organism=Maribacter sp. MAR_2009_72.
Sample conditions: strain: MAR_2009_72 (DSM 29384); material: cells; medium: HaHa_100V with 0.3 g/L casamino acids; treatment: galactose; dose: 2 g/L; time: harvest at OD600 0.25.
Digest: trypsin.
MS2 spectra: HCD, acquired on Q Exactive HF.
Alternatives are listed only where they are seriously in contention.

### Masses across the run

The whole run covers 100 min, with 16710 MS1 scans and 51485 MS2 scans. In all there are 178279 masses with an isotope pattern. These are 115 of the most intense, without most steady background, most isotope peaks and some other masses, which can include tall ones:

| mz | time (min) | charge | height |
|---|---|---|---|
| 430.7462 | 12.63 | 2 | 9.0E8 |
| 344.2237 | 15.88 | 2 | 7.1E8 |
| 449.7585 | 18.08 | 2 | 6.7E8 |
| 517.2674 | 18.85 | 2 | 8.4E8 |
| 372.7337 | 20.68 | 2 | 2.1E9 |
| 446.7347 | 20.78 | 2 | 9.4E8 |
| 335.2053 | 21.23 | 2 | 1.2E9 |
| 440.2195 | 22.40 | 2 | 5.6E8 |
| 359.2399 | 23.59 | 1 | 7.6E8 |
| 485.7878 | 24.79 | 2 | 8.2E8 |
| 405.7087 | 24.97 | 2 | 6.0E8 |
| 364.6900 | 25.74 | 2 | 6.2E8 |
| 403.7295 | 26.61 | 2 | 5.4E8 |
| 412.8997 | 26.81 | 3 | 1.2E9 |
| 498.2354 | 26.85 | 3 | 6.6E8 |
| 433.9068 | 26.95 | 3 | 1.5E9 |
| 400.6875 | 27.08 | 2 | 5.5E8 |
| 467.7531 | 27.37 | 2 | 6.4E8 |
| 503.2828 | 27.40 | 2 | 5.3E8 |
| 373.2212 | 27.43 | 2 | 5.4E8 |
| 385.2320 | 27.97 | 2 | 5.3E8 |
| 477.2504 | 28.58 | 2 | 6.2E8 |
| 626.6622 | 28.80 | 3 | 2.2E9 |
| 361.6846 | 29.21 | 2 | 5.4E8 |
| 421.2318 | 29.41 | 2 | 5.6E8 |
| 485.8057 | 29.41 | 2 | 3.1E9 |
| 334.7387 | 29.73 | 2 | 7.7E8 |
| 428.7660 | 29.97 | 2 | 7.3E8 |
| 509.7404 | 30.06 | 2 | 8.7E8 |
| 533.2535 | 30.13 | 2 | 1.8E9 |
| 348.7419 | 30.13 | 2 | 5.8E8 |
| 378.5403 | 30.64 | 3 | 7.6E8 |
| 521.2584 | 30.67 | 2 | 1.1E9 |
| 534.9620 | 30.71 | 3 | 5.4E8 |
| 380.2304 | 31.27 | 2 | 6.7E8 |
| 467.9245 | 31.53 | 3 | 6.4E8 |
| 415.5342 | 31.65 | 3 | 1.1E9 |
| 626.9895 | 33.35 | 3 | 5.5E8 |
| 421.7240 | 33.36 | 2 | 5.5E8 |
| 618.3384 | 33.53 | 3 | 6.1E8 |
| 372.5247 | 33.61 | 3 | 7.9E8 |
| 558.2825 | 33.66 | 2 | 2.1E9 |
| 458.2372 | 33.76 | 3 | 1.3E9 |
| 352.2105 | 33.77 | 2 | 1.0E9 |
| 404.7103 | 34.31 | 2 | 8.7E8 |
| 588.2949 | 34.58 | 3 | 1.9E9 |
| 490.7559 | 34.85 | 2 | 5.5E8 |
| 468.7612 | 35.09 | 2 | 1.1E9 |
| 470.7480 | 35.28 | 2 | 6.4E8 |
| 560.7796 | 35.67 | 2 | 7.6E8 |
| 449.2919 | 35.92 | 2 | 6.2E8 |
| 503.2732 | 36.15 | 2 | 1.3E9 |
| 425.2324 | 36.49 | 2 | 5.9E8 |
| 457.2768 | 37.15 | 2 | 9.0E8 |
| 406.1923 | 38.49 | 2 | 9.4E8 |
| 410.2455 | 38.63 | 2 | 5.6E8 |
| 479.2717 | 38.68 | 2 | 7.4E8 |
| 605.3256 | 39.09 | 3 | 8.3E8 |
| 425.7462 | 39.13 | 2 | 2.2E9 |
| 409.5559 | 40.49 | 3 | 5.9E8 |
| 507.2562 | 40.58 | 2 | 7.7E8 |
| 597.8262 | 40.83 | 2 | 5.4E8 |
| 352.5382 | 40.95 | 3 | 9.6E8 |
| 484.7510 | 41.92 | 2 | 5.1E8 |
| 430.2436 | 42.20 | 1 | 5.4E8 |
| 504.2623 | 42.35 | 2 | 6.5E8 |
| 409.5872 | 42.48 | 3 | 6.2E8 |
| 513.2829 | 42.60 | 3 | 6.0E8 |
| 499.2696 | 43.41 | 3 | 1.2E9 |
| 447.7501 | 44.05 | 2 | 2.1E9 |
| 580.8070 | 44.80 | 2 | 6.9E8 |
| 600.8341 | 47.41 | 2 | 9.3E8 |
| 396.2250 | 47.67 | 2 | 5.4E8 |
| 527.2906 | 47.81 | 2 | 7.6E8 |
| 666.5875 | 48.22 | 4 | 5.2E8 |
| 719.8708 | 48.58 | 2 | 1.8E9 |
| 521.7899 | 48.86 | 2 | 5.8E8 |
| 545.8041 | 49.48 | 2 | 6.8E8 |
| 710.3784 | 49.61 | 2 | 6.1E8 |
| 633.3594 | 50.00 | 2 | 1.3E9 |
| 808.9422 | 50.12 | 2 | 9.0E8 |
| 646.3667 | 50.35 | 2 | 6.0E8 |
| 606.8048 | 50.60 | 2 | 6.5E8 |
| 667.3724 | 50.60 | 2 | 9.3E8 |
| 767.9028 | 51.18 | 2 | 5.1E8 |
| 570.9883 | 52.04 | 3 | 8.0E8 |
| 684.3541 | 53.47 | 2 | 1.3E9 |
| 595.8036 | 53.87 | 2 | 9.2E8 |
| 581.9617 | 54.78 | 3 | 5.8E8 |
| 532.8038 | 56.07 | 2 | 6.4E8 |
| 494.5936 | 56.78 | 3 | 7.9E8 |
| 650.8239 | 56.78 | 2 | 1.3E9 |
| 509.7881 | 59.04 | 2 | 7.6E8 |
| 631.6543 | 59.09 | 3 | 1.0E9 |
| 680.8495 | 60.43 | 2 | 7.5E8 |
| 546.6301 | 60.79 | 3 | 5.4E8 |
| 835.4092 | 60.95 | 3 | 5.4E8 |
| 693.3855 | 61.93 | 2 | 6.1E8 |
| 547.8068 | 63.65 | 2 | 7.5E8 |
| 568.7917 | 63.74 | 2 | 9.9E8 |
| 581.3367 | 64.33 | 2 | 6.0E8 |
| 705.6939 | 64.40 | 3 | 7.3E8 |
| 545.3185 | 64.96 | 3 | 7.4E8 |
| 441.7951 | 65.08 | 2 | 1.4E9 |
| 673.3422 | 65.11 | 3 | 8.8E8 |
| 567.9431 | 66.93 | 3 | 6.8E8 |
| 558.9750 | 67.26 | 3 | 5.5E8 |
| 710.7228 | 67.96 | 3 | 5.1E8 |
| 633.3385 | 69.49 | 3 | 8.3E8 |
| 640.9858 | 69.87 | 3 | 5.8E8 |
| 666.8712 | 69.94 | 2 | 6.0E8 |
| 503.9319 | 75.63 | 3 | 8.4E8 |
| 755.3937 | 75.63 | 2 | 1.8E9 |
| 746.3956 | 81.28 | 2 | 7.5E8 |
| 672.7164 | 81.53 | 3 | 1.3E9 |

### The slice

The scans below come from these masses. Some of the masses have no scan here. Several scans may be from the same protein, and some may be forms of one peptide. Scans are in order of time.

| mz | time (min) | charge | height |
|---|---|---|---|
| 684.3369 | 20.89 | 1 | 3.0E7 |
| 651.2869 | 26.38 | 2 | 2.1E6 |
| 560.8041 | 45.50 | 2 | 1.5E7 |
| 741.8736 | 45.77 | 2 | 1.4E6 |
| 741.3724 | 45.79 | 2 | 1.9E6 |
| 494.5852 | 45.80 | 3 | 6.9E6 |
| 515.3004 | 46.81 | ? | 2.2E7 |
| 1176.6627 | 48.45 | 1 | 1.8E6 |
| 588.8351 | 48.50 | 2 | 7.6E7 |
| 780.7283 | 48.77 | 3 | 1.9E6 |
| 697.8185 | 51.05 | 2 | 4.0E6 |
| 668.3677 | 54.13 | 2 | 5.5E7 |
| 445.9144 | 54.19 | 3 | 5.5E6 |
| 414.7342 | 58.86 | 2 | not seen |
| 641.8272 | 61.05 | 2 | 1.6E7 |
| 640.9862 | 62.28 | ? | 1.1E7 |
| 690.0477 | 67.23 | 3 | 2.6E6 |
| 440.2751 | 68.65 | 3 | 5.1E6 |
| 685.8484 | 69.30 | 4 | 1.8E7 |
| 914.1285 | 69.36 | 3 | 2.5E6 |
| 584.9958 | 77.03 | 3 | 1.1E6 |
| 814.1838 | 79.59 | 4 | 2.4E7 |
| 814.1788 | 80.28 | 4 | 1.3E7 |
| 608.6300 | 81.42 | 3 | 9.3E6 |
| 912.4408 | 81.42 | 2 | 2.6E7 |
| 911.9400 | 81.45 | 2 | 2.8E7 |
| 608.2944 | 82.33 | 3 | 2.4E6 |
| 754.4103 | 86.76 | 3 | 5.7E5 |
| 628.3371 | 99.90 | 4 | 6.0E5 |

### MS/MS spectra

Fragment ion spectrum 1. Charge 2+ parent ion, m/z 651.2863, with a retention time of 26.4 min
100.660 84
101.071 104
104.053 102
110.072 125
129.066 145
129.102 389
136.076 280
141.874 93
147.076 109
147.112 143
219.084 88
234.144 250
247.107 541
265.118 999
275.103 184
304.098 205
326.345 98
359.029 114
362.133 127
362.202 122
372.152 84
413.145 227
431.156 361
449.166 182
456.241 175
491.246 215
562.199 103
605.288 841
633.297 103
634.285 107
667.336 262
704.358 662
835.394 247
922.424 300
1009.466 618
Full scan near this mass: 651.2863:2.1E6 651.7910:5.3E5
Best candidate: EYSSMVNEQSK
Conf.: very high, 99%
Annotated peaks:
101.071 → immonium Q
104.053 → immonium M
129.102 → y1-H2O
136.076 → immonium Y
147.112 → y1
234.144 → y2
265.118 → a2
275.103 → b2-H2O
362.133 → b3-H2O
362.202 → y3
372.152 → internal NEQ
449.166 → b4-H2O
491.246 → y4
605.288 → y5
704.358 → y6
835.394 → y7
922.424 → y8
1009.466 → y9

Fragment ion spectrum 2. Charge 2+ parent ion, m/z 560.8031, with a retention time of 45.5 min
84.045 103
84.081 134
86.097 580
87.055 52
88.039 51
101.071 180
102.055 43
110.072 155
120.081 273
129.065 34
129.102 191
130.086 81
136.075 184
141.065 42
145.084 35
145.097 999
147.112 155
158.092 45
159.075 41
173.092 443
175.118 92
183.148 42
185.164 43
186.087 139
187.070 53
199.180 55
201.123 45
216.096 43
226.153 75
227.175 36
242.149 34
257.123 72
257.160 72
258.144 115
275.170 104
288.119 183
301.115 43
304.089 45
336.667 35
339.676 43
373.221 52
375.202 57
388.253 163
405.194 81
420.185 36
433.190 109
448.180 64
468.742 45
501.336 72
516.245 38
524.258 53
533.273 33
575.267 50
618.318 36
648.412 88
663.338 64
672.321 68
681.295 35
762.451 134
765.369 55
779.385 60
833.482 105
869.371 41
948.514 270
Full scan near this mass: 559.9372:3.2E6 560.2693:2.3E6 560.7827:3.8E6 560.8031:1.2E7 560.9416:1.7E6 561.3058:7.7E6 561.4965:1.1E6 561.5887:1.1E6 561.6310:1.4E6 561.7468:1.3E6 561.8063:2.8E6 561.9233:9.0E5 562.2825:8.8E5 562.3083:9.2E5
Best candidate: TADANFLLQK
Conf.: very high, 99%
Annotated peaks:
84.045 → immonium Q-NH3
84.081 → immonium K-NH3
86.097 → immonium L/I
87.055 → immonium N
88.039 → immonium D
101.071 → immonium Q
120.081 → immonium F
129.102 → y1-H2O
130.086 → y1-NH3
145.097 → a2
147.112 → y1
158.092 → internal AN-CO
159.075 → internal AD-CO
173.092 → b2
186.087 → internal AN
187.070 → internal AD
199.180 → internal LL-CO
227.175 → internal LL
242.149 → internal LQ
257.160 → y2-H2O
258.144 → y2-NH3
275.170 → y2
288.119 → b3
301.115 → internal DAN
373.221 → y6-NH3++
375.202 → internal NFL
388.253 → y3
448.180 → internal DANF
501.336 → y4
648.412 → y5
762.451 → y6
833.482 → y7
948.514 → y8

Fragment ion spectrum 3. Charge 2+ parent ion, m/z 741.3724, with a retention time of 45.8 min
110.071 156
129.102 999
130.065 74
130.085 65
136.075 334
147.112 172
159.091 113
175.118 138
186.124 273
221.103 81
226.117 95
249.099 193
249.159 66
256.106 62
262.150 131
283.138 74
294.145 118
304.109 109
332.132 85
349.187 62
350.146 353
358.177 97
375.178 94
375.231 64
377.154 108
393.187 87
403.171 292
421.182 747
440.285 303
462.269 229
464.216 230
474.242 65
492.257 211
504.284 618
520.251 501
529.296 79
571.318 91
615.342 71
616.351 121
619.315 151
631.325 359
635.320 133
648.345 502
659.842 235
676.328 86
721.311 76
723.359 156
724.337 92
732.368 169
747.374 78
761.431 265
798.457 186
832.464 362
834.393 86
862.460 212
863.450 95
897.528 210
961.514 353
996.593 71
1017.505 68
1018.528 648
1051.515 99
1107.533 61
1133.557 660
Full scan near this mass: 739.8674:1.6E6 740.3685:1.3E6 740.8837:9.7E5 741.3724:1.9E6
Best candidate: YGKDGEAIWSISR
Conf.: very high, 99%
Annotated peaks:
136.075 → immonium Y
159.091 → immonium W
175.118 → y1
262.150 → y2
349.187 → b3
375.231 → y3
462.269 → y4
464.216 → b4
631.325 → y11++
648.345 → y5
659.842 → y12++
721.311 → b7
732.368 → precursor-H2O++
761.431 → y6
832.464 → y7
834.393 → b8
961.514 → y8
1018.528 → y9
1133.557 → y10

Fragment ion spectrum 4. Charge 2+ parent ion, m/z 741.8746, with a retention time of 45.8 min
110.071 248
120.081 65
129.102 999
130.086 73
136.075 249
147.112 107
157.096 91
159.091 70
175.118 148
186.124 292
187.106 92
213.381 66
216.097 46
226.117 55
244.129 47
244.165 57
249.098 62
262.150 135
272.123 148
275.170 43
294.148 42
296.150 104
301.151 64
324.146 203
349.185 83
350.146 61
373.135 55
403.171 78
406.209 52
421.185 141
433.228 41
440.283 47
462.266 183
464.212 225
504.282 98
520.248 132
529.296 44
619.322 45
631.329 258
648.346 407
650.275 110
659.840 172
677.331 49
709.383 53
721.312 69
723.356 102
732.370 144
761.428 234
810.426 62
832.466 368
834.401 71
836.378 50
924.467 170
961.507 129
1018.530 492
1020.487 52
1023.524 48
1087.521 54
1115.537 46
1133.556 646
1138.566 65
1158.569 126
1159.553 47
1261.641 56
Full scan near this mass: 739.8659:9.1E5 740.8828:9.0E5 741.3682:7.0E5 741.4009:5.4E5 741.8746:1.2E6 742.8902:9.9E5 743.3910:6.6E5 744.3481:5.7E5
Best candidate: YGKDGEAIWSISR at M+1
Conf.: very high, 99%
Annotated peaks:
136.075 → immonium Y
159.091 → immonium W
175.118 → y1
186.124 → internal GK
244.129 → internal KD
262.150 → y2
301.151 → internal GKD
349.185 → b3
373.135 → internal DGEA
462.266 → y4
464.212 → b4
631.329 → y11++
648.346 → y5
650.275 → b6
659.840 → y12++
721.312 → b7
732.370 → precursor-H2O++
761.428 → y6
832.466 → y7
834.401 → b8
961.507 → y8
1018.530 → y9
1115.537 → y10-H2O
1133.556 → y10
1261.641 → y11

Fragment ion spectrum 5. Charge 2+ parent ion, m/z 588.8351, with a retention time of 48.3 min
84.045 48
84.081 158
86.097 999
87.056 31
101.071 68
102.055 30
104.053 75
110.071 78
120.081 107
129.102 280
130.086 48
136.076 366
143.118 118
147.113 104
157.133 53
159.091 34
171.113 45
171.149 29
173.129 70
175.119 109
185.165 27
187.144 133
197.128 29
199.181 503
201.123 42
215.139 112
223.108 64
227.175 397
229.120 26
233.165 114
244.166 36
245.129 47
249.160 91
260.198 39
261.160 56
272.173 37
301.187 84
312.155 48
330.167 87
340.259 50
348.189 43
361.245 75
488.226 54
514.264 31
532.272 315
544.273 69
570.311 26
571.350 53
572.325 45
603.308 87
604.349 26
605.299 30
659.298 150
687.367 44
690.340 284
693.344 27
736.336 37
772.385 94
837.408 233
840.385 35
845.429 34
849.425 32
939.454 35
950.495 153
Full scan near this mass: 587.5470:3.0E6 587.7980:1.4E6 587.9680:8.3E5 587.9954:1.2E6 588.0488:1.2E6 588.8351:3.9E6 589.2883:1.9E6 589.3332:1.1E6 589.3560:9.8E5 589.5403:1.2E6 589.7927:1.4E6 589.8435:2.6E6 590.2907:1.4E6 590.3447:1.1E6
Best candidate: LIIFSAPSGSGK
Conf.: very high, 99%
Annotated peaks:
84.081 → immonium K-NH3
86.097 → immonium L/I
120.081 → immonium F
129.102 → y1-H2O
130.086 → y1-NH3
147.113 → y1
199.181 → a2
227.175 → b2
233.165 → internal IF-CO
261.160 → internal IF
340.259 → b3
348.189 → y4
514.264 → y6-H2O
532.272 → y6
603.308 → y7
690.340 → y8
837.408 → y9
950.495 → y10

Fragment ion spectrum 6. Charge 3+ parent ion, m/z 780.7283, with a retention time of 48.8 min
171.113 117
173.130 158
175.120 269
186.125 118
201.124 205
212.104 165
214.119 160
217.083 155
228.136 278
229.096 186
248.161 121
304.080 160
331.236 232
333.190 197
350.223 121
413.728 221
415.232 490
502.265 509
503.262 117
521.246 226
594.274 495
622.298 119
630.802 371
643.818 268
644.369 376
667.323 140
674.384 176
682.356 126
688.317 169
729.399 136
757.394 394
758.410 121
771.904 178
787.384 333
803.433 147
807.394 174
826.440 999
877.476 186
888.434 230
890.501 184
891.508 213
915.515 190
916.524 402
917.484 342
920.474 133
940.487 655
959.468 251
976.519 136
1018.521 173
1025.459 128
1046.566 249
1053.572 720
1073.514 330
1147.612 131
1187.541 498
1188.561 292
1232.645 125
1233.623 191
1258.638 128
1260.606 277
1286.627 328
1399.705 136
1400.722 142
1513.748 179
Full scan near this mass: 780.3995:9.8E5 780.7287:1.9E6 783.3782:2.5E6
Best candidate: SRWEEVTANNVINPNISPNGK at M+1
Conf.: very high, 99%
Annotated peaks:
173.130 → internal VT-CO
186.125 → y2-H2O
201.124 → internal VT
212.104 → internal NP
214.119 → internal NV
228.136 → internal IN
229.096 → internal NN
413.728 → y8++
415.232 → y4
502.265 → y5
594.274 → b10++
643.818 → b11++
682.356 → y13-NH3++
688.317 → b5
729.399 → y7
757.394 → b13++
787.384 → b6
826.440 → y8
888.434 → b7
940.487 → y9
959.468 → b8
1053.572 → y10
1073.514 → b9
1187.541 → b10
1286.627 → b11
1399.705 → b12
1513.748 → b13

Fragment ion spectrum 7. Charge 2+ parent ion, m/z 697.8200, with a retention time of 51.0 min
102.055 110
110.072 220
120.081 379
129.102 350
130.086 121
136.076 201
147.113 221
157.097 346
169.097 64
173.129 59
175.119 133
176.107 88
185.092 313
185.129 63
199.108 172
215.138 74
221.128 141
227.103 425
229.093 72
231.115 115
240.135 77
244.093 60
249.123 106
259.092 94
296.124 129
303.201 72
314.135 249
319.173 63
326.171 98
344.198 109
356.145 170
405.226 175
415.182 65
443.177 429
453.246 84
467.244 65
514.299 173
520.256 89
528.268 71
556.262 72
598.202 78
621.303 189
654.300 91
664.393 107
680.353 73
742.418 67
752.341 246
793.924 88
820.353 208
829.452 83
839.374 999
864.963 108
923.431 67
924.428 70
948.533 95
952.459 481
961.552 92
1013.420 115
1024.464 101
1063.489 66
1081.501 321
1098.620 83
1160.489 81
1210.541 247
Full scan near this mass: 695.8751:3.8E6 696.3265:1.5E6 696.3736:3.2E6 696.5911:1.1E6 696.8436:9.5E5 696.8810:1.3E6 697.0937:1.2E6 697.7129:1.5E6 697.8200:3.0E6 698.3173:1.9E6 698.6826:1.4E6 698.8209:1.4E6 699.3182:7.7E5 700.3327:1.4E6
Best candidate: SPEEISMTDVMR
Conf.: very high, 99%
Annotated peaks:
102.055 → immonium E
157.097 → a2
175.119 → y1
185.092 → b2
199.108 → internal PE-CO
227.103 → internal PE
231.115 → internal VM
259.092 → internal EE
296.124 → b3-H2O
314.135 → b3
356.145 → internal PEE
405.226 → y3
415.182 → a4
443.177 → b4
520.256 → y4
528.268 → a5
556.262 → b5
621.303 → y5
654.300 → y11++
752.341 → y6
839.374 → y7
952.459 → y8
1063.489 → y9-H2O
1081.501 → y9
1210.541 → y10

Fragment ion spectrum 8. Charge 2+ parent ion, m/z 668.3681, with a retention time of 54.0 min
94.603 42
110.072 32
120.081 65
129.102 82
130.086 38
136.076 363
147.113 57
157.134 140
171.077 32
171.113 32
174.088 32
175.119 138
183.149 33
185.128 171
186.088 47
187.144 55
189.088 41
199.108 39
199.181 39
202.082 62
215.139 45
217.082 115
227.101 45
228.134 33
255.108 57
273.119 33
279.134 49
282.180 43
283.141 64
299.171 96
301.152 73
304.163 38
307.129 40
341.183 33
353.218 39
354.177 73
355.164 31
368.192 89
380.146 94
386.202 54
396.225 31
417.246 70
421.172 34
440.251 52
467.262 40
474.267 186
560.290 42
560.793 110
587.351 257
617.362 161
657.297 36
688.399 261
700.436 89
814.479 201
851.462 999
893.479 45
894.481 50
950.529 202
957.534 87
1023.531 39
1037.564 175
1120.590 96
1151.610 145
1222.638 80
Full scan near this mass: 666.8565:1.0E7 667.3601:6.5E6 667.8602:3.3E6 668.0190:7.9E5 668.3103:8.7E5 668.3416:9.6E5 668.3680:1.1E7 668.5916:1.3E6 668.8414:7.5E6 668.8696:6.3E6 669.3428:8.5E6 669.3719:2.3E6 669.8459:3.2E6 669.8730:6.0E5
Best candidate: IANSVYASLLER
Conf.: very high, 99%
Annotated peaks:
136.076 → immonium Y
157.134 → a2
174.088 → internal NS-CO
175.119 → y1
185.128 → b2
186.088 → internal AN
202.082 → internal NS
255.108 → internal ANS-H2O
273.119 → internal ANS
283.141 → internal NSV-H2O
299.171 → b3
301.152 → internal NSV
304.163 → y2
368.192 → b4-H2O
386.202 → b4
417.246 → y3
467.262 → b5-H2O
617.362 → y5
688.399 → y6
851.462 → y7
950.529 → y8
1037.564 → y9
1151.610 → y10
1222.638 → y11

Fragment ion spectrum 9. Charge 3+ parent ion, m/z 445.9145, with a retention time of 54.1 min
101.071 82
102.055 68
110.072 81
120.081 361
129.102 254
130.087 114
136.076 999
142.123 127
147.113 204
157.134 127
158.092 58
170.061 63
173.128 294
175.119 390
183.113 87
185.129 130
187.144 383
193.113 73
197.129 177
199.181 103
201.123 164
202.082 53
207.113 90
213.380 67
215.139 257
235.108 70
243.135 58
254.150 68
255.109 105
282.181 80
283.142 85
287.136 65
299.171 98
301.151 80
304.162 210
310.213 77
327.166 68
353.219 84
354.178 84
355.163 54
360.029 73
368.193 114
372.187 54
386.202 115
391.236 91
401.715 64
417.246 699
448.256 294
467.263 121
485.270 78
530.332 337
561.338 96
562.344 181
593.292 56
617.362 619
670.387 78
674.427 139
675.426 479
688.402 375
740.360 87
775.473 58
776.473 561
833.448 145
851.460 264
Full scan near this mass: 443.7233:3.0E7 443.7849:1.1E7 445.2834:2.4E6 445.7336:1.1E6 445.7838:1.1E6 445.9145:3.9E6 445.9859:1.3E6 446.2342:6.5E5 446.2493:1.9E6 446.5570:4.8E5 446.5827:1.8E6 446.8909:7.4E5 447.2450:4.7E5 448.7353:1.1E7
The same neutral mass as scan 8, at another charge and at about the same time. Recurring here: scan 8's b3, b4, y1, y2, y3, y5, y6 and y7.
Best candidate: IANSVYASLLER
Conf.: very high, 99%
Annotated peaks:
102.055 → immonium E
136.076 → immonium Y
157.134 → a2
158.092 → y1-NH3
173.128 → internal SL-CO
175.119 → y1
183.113 → internal SL-H2O
185.129 → b2
201.123 → internal SL
202.082 → internal NS
207.113 → internal YA-CO
235.108 → internal YA
243.135 → internal LE
283.142 → internal NSV-H2O
287.136 → y2-NH3
299.171 → b3
301.151 → internal NSV
304.162 → y2
368.193 → b4-H2O
372.187 → internal ANSV
386.202 → b4
417.246 → y3
467.263 → b5-H2O
485.270 → b5
530.332 → y4
617.362 → y5
670.387 → y6-H2O
688.402 → y6
833.448 → y7-H2O
851.460 → y7
Likely also present: ITLIGPFK, 2+, precursor 444.78. Ions: y1 147.113, b2 215.139, y3 391.236, y4 448.256, y5 561.338, y6 674.427, y7 775.473

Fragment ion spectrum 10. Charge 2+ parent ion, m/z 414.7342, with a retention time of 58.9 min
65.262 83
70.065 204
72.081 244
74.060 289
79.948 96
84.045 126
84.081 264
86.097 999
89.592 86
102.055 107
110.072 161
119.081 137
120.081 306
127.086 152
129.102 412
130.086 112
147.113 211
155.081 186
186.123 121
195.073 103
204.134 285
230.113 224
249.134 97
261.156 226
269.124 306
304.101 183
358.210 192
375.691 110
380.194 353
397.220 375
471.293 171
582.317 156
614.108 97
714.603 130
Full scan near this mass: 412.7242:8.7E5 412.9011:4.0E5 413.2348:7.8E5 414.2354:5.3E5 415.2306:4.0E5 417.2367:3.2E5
Best candidate: TQQLPNK
Conf.: very high, 98%
Annotated peaks:
70.065 → immonium P
74.060 → a1
84.045 → immonium Q-NH3
84.081 → immonium K-NH3
86.097 → immonium L/I
129.102 → y1-H2O
130.086 → y1-NH3
147.113 → y1
230.113 → b2
261.156 → y2
358.210 → y3
471.293 → y4

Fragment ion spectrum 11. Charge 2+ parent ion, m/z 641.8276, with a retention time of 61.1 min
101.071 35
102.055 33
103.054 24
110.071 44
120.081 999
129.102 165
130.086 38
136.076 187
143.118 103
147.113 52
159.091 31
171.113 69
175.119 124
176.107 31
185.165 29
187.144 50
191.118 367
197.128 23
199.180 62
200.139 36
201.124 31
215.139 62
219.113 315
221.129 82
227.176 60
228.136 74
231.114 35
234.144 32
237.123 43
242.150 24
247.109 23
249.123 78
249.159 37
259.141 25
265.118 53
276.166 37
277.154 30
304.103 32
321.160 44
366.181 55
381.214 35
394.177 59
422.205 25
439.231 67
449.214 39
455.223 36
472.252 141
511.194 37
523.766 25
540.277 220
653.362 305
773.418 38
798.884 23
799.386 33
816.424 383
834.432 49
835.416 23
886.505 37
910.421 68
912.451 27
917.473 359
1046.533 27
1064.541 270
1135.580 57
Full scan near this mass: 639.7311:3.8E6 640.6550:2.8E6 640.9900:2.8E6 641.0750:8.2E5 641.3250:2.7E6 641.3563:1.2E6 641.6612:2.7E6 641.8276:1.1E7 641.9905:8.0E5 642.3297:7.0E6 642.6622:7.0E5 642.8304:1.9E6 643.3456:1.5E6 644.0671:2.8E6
Best candidate: FAFTYLTYTR
Conf.: very high, 99%
Annotated peaks:
120.081 → immonium F
136.076 → immonium Y
175.119 → y1
187.144 → internal LT-CO
191.118 → a2
197.128 → internal LT-H2O
215.139 → internal LT
219.113 → b2
221.129 → internal FT-CO
231.114 → internal FT-H2O
237.123 → internal TY-CO
247.109 → internal TY-H2O
249.123 → internal FT
249.159 → internal YL-CO
259.141 → y2-NH3
265.118 → internal TY
276.166 → y2
277.154 → internal YL
366.181 → b3
422.205 → y3-NH3
439.231 → y3
449.214 → b4-H2O
523.766 → y8-H2O++
540.277 → y4
653.362 → y5
816.424 → y6
917.473 → y7
1046.533 → y8-H2O
1064.541 → y8
1135.580 → y9

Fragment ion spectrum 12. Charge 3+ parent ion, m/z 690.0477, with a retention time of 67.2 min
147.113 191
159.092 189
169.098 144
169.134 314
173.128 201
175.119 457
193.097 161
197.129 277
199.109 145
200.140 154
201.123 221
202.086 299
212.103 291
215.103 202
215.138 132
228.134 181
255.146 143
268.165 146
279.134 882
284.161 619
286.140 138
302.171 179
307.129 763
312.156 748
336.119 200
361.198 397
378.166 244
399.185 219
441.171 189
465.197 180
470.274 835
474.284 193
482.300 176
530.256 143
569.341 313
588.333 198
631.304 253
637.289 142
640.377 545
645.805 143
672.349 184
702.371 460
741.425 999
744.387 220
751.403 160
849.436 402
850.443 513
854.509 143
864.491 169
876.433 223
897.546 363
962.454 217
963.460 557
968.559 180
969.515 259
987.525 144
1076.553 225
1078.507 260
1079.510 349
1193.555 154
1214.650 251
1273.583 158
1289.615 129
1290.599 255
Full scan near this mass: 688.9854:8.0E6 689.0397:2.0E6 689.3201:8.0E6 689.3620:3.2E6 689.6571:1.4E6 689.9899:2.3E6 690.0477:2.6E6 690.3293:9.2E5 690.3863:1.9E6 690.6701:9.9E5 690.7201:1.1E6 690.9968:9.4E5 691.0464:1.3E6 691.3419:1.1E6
Best candidate: VPALTPSFSSLNITAVPTPR
Conf.: high, 90%
Annotated peaks:
169.134 → a2
175.119 → y1
197.129 → b2
255.146 → y2-NH3
268.165 → b3
286.140 → internal TPS
470.274 → y4
482.300 → b5
569.341 → y5
640.377 → y6
741.425 → y7
854.509 → y8
968.559 → y9
969.515 → b10-H2O
987.525 → b10
1214.650 → b12

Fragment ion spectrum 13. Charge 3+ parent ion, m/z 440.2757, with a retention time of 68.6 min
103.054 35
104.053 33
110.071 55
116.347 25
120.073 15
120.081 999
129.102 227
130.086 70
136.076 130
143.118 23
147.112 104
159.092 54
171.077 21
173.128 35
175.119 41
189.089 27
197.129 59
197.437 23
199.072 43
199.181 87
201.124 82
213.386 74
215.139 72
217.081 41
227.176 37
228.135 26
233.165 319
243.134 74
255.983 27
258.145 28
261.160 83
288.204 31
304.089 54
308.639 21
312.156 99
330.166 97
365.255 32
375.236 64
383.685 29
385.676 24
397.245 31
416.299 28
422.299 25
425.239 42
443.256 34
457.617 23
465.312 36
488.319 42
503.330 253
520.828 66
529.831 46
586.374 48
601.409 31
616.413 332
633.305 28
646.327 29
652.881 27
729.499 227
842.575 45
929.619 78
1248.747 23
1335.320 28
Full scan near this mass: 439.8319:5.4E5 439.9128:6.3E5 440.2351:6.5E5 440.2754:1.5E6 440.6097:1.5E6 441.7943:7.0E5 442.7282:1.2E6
Best candidate: FLESILLSLRK
Conf.: very high, 99%
Annotated peaks:
120.081 → immonium F
129.102 → y1-H2O
130.086 → y1-NH3
147.112 → y1
173.128 → internal SI-CO
199.072 → internal ES-H2O
199.181 → internal IL-CO
201.124 → internal SI
215.139 → internal LE-CO
217.081 → internal ES
227.176 → internal IL
233.165 → a2
243.134 → internal LE
261.160 → b2
312.156 → internal LES-H2O
330.166 → internal LES
365.255 → y6++
416.299 → y3
465.312 → y8++
503.330 → y4
520.828 → y9-H2O++
529.831 → y9++
586.374 → y10++
616.413 → y5
729.499 → y6
842.575 → y7
929.619 → y8

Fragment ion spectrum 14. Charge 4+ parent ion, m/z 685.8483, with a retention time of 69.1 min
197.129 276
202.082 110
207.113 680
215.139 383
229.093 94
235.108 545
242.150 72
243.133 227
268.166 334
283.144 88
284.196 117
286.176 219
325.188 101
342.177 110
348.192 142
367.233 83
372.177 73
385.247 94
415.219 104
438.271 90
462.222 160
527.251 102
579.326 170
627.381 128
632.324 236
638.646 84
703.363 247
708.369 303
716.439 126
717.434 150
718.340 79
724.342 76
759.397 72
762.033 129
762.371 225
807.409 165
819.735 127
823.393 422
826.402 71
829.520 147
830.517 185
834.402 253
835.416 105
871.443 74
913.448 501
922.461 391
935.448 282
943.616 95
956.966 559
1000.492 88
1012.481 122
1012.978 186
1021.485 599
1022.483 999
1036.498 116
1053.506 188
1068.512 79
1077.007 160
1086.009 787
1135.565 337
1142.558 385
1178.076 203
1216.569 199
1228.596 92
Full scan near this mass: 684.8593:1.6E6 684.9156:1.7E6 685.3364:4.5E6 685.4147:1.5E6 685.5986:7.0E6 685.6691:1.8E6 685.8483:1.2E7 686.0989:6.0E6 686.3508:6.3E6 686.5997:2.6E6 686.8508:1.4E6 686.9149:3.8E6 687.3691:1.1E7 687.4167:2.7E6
Best candidate: AVITALEESPDRIQYMVDEFKER at M+1
Conf.: very high, 99%
Annotated peaks:
197.129 → internal IT-H2O
215.139 → internal IT
242.150 → internal IQ
243.133 → internal LE
268.166 → internal ITA-H2O
284.196 → b3
286.176 → internal ITA
367.233 → b4-H2O
372.177 → internal LEE
385.247 → b4
415.219 → internal TALE
438.271 → b5-H2O
527.251 → y8++
579.326 → y4
708.369 → y5
724.342 → y17+++
762.033 → y18+++
762.371 → y18+++ isotope
807.409 → y12++
823.393 → y6
835.416 → b15-NH3++
913.448 → y14++
922.461 → y7
956.966 → y15++
1012.481 → y16-H2O++
1012.978 → y16-NH3++
1021.485 → y16++
1053.506 → y8
1077.007 → y17-H2O++
1086.009 → y17++
1142.558 → y18++
1178.076 → y19++
1216.569 → y9
1228.596 → y20++

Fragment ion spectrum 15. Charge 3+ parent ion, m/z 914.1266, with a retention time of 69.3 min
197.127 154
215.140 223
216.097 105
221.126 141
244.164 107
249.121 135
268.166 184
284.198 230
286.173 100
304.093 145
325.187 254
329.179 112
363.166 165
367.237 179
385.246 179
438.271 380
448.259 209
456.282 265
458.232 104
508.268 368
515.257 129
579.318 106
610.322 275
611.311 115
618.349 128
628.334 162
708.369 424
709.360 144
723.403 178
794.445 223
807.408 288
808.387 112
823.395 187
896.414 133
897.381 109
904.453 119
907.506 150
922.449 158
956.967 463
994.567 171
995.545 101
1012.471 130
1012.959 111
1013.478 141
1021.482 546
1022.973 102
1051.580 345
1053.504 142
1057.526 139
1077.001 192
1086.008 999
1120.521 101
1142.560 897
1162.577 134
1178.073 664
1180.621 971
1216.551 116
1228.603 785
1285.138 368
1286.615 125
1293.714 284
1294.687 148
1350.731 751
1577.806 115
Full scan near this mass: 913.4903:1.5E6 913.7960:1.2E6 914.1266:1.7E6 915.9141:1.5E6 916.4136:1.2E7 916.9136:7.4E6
Best candidate: AVITALEESPDRIQYMVDEFKER at M+1
Conf.: very high, 99%
Annotated peaks:
197.127 → internal IT-H2O
215.140 → internal IT
284.198 → b3
367.237 → b4-H2O
385.246 → b4
438.271 → b5-H2O
456.282 → b5
579.318 → y4
708.369 → y5
807.408 → y12++
823.395 → y6
904.453 → y7-H2O
922.449 → y7
956.967 → y15++
1012.471 → y16-H2O++
1012.959 → y16-NH3++
1021.482 → y16++
1053.504 → y8
1077.001 → y17-H2O++
1086.008 → y17++
1142.560 → y18++
1178.073 → y19++
1216.551 → y9
1228.603 → y20++
1285.138 → y21++

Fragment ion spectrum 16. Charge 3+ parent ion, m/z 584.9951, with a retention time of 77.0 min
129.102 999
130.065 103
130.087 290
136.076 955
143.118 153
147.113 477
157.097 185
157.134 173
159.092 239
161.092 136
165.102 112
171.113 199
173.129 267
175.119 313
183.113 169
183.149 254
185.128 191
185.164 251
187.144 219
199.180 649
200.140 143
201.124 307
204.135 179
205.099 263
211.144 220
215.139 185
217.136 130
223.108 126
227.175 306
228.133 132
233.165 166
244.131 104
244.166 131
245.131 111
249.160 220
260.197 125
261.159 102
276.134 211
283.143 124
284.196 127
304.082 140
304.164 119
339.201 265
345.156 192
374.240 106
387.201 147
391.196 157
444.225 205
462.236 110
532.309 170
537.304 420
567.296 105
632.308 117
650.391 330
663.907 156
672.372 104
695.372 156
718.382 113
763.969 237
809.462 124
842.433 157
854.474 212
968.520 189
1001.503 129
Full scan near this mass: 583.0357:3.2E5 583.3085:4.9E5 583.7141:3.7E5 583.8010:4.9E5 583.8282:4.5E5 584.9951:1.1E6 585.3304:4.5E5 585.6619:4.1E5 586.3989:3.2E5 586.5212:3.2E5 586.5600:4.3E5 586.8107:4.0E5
Best candidate: FQSVPLLNGFIYNIK
Conf.: very high, 99%
Annotated peaks:
129.102 → y1-H2O
130.087 → y1-NH3
136.076 → immonium Y
147.113 → y1
260.197 → y2
276.134 → b2
345.156 → b3-H2O
374.240 → y3
391.196 → internal IYN
444.225 → b4-H2O
462.236 → b4
537.304 → y4
650.391 → y5
672.372 → b6
854.474 → y7
968.520 → y8

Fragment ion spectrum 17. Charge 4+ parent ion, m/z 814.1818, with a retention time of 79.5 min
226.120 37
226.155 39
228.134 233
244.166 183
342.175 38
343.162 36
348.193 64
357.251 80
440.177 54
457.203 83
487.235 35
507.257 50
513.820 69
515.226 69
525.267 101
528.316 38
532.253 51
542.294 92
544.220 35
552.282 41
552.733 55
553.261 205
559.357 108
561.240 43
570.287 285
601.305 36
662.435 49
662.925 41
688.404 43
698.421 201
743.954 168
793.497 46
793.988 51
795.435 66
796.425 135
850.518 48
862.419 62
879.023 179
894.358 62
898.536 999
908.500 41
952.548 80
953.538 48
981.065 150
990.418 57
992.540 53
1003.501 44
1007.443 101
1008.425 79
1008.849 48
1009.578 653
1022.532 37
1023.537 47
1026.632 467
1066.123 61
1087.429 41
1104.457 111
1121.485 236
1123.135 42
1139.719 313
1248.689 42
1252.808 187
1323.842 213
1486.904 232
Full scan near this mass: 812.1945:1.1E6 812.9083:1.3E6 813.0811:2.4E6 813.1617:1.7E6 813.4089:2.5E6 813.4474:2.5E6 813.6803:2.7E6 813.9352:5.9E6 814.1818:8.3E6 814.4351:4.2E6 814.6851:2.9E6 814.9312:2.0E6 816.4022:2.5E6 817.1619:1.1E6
Best candidate: LNNGDDKSYNIGGFGNVYALIKPLEGLTLR at M+2
Conf.: high, 95%
Annotated peaks:
226.155 → internal KP
228.134 → b2
342.175 → b3
348.193 → internal YAL
513.820 → y9++
552.733 → b10-NH3++
559.357 → y5
561.240 → b10++
688.404 → y6
743.954 → y13++
793.497 → y14++
850.518 → y15++
879.023 → y16++
898.536 → y8
952.548 → y17++
981.065 → y18++
990.418 → b9-NH3
1007.443 → b9
1009.578 → y19++
1026.632 → y9
1066.123 → y20++
1104.457 → b10-NH3
1121.485 → b10
1123.135 → y21++
1139.719 → y10
1252.808 → y11
1323.842 → y12
1486.904 → y13

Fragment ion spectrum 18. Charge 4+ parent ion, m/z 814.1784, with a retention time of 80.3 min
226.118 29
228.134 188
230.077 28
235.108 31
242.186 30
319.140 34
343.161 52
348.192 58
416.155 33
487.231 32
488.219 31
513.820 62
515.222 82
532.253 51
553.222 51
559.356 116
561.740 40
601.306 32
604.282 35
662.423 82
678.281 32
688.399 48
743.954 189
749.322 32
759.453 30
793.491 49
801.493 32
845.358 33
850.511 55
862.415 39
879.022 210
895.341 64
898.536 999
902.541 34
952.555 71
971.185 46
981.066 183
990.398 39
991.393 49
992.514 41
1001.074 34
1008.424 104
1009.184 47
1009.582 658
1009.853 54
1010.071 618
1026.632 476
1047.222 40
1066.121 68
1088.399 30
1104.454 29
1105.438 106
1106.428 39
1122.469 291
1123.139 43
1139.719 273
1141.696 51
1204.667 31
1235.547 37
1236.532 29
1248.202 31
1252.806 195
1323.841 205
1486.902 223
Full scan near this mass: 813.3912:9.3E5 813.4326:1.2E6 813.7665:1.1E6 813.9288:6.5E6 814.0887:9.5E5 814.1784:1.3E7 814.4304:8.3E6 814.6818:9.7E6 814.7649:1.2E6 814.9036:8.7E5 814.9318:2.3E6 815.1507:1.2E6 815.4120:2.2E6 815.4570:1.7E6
Best candidate: LNN[Deamidated]GDDKSYNIGGFGNVYALIKPLEGLTLR at M+1
Conf.: high, 90%
Annotated peaks:
228.134 → b2
230.077 → internal NN[Deamidated]
235.108 → internal YA
242.186 → internal IK
319.140 → internal FGN
343.161 → b3
348.192 → internal YAL
513.820 → y9++
553.222 → b10-NH3++
559.356 → y5
561.740 → b10++
662.423 → y12++
688.399 → y6
743.954 → y13++
793.491 → y14++
801.493 → y7
845.358 → b8
850.511 → y15++
879.022 → y16++
898.536 → y8
952.555 → y17++
981.066 → y18++
991.393 → b9-NH3
1001.074 → y19-NH3++
1008.424 → b9
1009.184 → y28+++
1009.582 → y19++
1026.632 → y9
1066.121 → y20++
1104.454 → b10-H2O
1105.438 → b10-NH3
1122.469 → b10
1123.139 → y21++
1139.719 → y10
1204.667 → y22++
1235.547 → b11
1248.202 → y23++
1252.806 → y11
1323.841 → y12
1486.902 → y13

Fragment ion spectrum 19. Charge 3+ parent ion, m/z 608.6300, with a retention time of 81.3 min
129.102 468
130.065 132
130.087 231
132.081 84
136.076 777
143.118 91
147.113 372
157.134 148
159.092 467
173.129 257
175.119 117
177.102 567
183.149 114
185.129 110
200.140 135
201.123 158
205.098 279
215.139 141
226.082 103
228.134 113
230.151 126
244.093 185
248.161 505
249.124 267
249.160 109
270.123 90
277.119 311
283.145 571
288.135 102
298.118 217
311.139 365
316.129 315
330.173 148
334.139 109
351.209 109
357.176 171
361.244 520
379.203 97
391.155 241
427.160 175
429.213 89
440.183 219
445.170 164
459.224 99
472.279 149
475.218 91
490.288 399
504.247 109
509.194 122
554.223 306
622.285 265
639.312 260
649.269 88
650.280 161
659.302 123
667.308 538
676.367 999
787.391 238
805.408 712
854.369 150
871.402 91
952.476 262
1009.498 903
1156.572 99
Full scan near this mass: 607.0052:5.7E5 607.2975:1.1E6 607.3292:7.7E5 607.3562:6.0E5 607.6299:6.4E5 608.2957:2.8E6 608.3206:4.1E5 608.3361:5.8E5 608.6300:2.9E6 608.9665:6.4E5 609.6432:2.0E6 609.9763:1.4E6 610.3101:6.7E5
Best candidate: YFENLFGFEWELTK at M+1
Conf.: very high, 99%
Annotated peaks:
129.102 → y1-H2O
130.087 → y1-NH3
136.076 → immonium Y
147.113 → y1
159.092 → immonium W
177.102 → internal FG-CO
200.140 → internal NL-CO
205.098 → internal FG
215.139 → internal LT
226.082 → internal EN-H2O
228.134 → internal NL
230.151 → y2-H2O
244.093 → internal EN
248.161 → y2
249.124 → internal FE-CO
277.119 → internal FE
283.145 → a2
288.135 → internal EW-CO
298.118 → internal EW-H2O
311.139 → b2
316.129 → internal EW
330.173 → y5-NH3++
334.139 → internal GFE
357.176 → internal ENL
361.244 → y3
427.160 → internal EWE-H2O
429.213 → internal WEL
440.183 → b3
445.170 → internal EWE
472.279 → y4-H2O
490.288 → y4
504.247 → internal FENL
554.223 → b4
639.312 → a5
650.280 → b5-NH3
667.308 → b5
676.367 → y5
787.391 → y6-H2O
805.408 → y6
854.369 → b7-NH3
871.402 → b7
952.476 → y7
1009.498 → y8
1156.572 → y9

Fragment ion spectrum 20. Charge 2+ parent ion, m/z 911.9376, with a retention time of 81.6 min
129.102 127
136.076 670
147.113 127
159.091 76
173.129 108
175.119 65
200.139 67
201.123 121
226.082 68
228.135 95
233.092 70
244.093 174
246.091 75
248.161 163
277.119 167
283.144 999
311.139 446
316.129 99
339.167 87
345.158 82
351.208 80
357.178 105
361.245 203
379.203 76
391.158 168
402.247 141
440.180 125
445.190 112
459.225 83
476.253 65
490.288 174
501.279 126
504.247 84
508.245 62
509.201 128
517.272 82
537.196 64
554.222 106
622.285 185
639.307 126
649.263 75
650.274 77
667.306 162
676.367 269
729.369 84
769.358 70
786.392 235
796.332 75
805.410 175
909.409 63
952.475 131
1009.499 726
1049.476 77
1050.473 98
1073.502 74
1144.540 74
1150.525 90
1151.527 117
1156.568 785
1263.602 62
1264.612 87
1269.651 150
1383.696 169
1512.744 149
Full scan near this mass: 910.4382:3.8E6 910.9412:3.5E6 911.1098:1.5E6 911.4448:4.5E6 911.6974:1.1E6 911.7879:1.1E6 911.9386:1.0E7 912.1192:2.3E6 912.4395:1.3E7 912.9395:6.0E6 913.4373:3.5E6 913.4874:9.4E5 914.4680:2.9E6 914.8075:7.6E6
Best candidate: YFENLFGFEWELTK
Conf.: very high, 99%
Annotated peaks:
129.102 → y1-H2O
136.076 → immonium Y
147.113 → y1
159.091 → immonium W
200.139 → internal NL-CO
226.082 → internal EN-H2O
228.135 → internal NL
244.093 → internal EN
248.161 → y2
277.119 → internal FE
283.144 → a2
311.139 → b2
316.129 → internal EW
339.167 → internal ENL-H2O
357.178 → internal ENL
361.245 → y3
440.180 → b3
490.288 → y4
504.247 → internal FENL
537.196 → b4-NH3
554.222 → b4
667.306 → b5
676.367 → y5
805.410 → y6
952.475 → y7
1009.499 → y8
1156.568 → y9
1269.651 → y10
1383.696 → y11
1512.744 → y12

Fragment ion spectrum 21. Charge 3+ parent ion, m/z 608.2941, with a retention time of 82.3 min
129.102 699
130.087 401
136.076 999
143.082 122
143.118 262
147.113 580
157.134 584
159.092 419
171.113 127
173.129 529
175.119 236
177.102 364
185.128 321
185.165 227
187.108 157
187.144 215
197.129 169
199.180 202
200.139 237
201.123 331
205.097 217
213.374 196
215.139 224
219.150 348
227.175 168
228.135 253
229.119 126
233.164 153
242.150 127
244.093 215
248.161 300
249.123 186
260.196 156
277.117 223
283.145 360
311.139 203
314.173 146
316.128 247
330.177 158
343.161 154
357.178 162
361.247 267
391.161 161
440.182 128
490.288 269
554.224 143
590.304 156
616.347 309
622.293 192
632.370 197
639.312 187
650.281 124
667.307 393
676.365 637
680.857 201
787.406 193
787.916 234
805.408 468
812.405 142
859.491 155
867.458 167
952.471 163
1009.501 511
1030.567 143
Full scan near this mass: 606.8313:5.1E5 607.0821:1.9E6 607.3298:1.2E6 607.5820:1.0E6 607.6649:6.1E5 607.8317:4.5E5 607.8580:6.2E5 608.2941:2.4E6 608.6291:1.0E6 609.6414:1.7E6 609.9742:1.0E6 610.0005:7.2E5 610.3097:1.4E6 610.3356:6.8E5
Same neutral mass as scan 20, at another charge. Recurring here: scan 20's y1, y2, y3, y4, y5, y6, y7 and y8.
Best candidate: YFENLFGFEWELTK
Conf.: very high, 99%
Annotated peaks:
129.102 → y1-H2O
130.087 → y1-NH3
136.076 → immonium Y
147.113 → y1
159.092 → immonium W
248.161 → y2
283.145 → a2
311.139 → b2
330.177 → y5-NH3++
357.178 → internal ENL
361.247 → y3
391.161 → internal FEN
440.182 → b3
490.288 → y4
554.224 → b4
639.312 → a5
650.281 → b5-NH3
667.307 → b5
676.365 → y5
787.406 → y6-H2O
805.408 → y6
952.471 → y7
1009.501 → y8

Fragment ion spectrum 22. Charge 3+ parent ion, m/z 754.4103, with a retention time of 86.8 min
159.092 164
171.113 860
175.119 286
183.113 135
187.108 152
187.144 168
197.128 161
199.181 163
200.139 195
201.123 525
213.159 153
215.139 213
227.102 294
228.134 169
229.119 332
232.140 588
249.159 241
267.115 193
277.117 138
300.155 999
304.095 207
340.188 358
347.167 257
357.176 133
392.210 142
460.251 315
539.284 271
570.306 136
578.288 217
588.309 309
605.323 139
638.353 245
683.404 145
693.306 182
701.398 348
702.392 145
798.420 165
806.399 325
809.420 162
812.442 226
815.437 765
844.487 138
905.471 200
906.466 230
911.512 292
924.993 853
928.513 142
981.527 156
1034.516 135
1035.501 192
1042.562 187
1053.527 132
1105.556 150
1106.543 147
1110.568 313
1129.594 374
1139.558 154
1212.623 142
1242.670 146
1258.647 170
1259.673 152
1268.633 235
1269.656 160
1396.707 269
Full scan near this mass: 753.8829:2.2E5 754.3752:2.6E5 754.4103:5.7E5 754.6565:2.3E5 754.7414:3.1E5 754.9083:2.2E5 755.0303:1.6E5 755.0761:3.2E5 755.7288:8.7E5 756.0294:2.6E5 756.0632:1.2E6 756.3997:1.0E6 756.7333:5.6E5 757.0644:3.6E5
Best candidate: GLEIPELIKEMEQIVFSGTK
Conf.: high, 90%
Annotated peaks:
171.113 → b2
300.155 → b3
340.188 → internal EIP
392.210 → y4
539.284 → y5
638.353 → y6
812.442 → b14++
924.993 → y16++
981.527 → y17++
1139.558 → y10
1268.633 → y11
1396.707 → y12

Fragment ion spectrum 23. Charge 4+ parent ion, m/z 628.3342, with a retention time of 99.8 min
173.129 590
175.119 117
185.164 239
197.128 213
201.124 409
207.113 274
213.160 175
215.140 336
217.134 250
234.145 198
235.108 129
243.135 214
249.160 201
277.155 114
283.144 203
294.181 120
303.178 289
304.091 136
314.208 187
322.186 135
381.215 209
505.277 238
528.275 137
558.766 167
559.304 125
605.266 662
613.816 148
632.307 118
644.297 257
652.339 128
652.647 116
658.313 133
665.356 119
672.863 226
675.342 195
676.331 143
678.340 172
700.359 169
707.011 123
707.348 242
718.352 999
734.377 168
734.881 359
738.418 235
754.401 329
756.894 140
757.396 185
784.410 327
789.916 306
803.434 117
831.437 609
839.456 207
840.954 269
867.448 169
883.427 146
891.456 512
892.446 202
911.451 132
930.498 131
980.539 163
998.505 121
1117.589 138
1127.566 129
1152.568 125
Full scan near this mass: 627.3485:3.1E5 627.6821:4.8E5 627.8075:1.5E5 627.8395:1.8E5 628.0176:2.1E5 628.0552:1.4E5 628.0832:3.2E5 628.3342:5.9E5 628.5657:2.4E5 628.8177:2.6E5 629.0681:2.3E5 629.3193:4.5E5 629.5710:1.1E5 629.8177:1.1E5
Best candidate: GRFEDIIVAYGGLHLEPIFFSK at M+2
Conf.: high, 90%
Annotated peaks:
234.145 → y2
381.215 → y3
505.277 → internal PIFF
528.275 → y4
559.304 → y9++
605.266 → b5
672.863 → y12++
718.352 → b6
738.418 → y6
754.401 → y13++
789.916 → y14++
803.434 → a7
831.437 → b7
839.456 → y15++
867.448 → y7
930.498 → b8
980.539 → y8
1117.589 → y9

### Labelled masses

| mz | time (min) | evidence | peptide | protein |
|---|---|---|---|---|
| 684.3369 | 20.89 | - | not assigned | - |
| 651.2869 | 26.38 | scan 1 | EYSSMVNEQSK | - |
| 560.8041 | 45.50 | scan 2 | TADANFLLQK | kmo |
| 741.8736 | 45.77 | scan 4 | YGKDGEAIWSISR at M+1 | kmo |
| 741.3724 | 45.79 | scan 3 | YGKDGEAIWSISR | kmo |
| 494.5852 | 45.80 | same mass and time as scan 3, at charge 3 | YGKDGEAIWSISR | kmo |
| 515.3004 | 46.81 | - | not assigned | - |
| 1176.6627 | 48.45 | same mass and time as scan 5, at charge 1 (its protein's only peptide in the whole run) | LIIFSAPSGSGK | gmk (rests on one peptide) |
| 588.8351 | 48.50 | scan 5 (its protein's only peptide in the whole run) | LIIFSAPSGSGK | gmk (rests on one peptide) |
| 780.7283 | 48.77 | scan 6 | SRWEEVTANNVINPNISPNGK at M+1 | - |
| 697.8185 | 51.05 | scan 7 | SPEEISMTDVMR | Rrf2 family protein (A0A1H4JIY5) |
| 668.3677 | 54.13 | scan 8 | IANSVYASLLER | - |
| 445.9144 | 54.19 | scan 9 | IANSVYASLLER | - |
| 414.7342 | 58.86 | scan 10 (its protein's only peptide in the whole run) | TQQLPNK | TonB-dependent receptor (A0ABU7IVV6) (rests on one peptide) |
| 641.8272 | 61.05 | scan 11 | FAFTYLTYTR | - |
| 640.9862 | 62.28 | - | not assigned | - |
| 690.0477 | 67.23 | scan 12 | VPALTPSFSSLNITAVPTPR | - |
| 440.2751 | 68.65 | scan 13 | FLESILLSLRK | Rrf2 family protein (A0A1H4JIY5) |
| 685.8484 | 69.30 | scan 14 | AVITALEESPDRIQYMVDEFKER at M+1 | - |
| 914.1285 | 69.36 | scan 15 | AVITALEESPDRIQYMVDEFKER at M+1 | - |
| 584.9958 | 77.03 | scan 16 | FQSVPLLNGFIYNIK | - |
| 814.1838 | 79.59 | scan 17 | LNNGDDKSYNIGGFGNVYALIKPLEGLTLR at M+2 | - |
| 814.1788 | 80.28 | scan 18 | LNN[Deamidated]GDDKSYNIGGFGNVYALIKPLEGLTLR at M+1 | - |
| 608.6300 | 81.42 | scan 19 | YFENLFGFEWELTK at M+1 | - |
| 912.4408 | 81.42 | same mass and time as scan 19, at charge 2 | YFENLFGFEWELTK at M+1 | - |
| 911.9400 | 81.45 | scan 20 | YFENLFGFEWELTK | - |
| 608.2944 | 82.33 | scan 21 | YFENLFGFEWELTK | - |
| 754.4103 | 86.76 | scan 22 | GLEIPELIKEMEQIVFSGTK | - |
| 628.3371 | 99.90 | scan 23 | GRFEDIIVAYGGLHLEPIFFSK at M+2 | - |

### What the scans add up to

- Scans 2, 3 and 4: 2 peptides of Kynurenine 3-monooxygenase (kmo, A0A1H4JDA8, Maribacter dokdonensis). These scans cover residues 95-107 and 369-378 of its 449 residues.
- Scans 7 and 13: 2 peptides of Rrf2 family protein (SAMN05192540_0403, A0A1H4JIY5, Maribacter dokdonensis). These scans cover residues 40-50 and 69-80 of its 136 residues.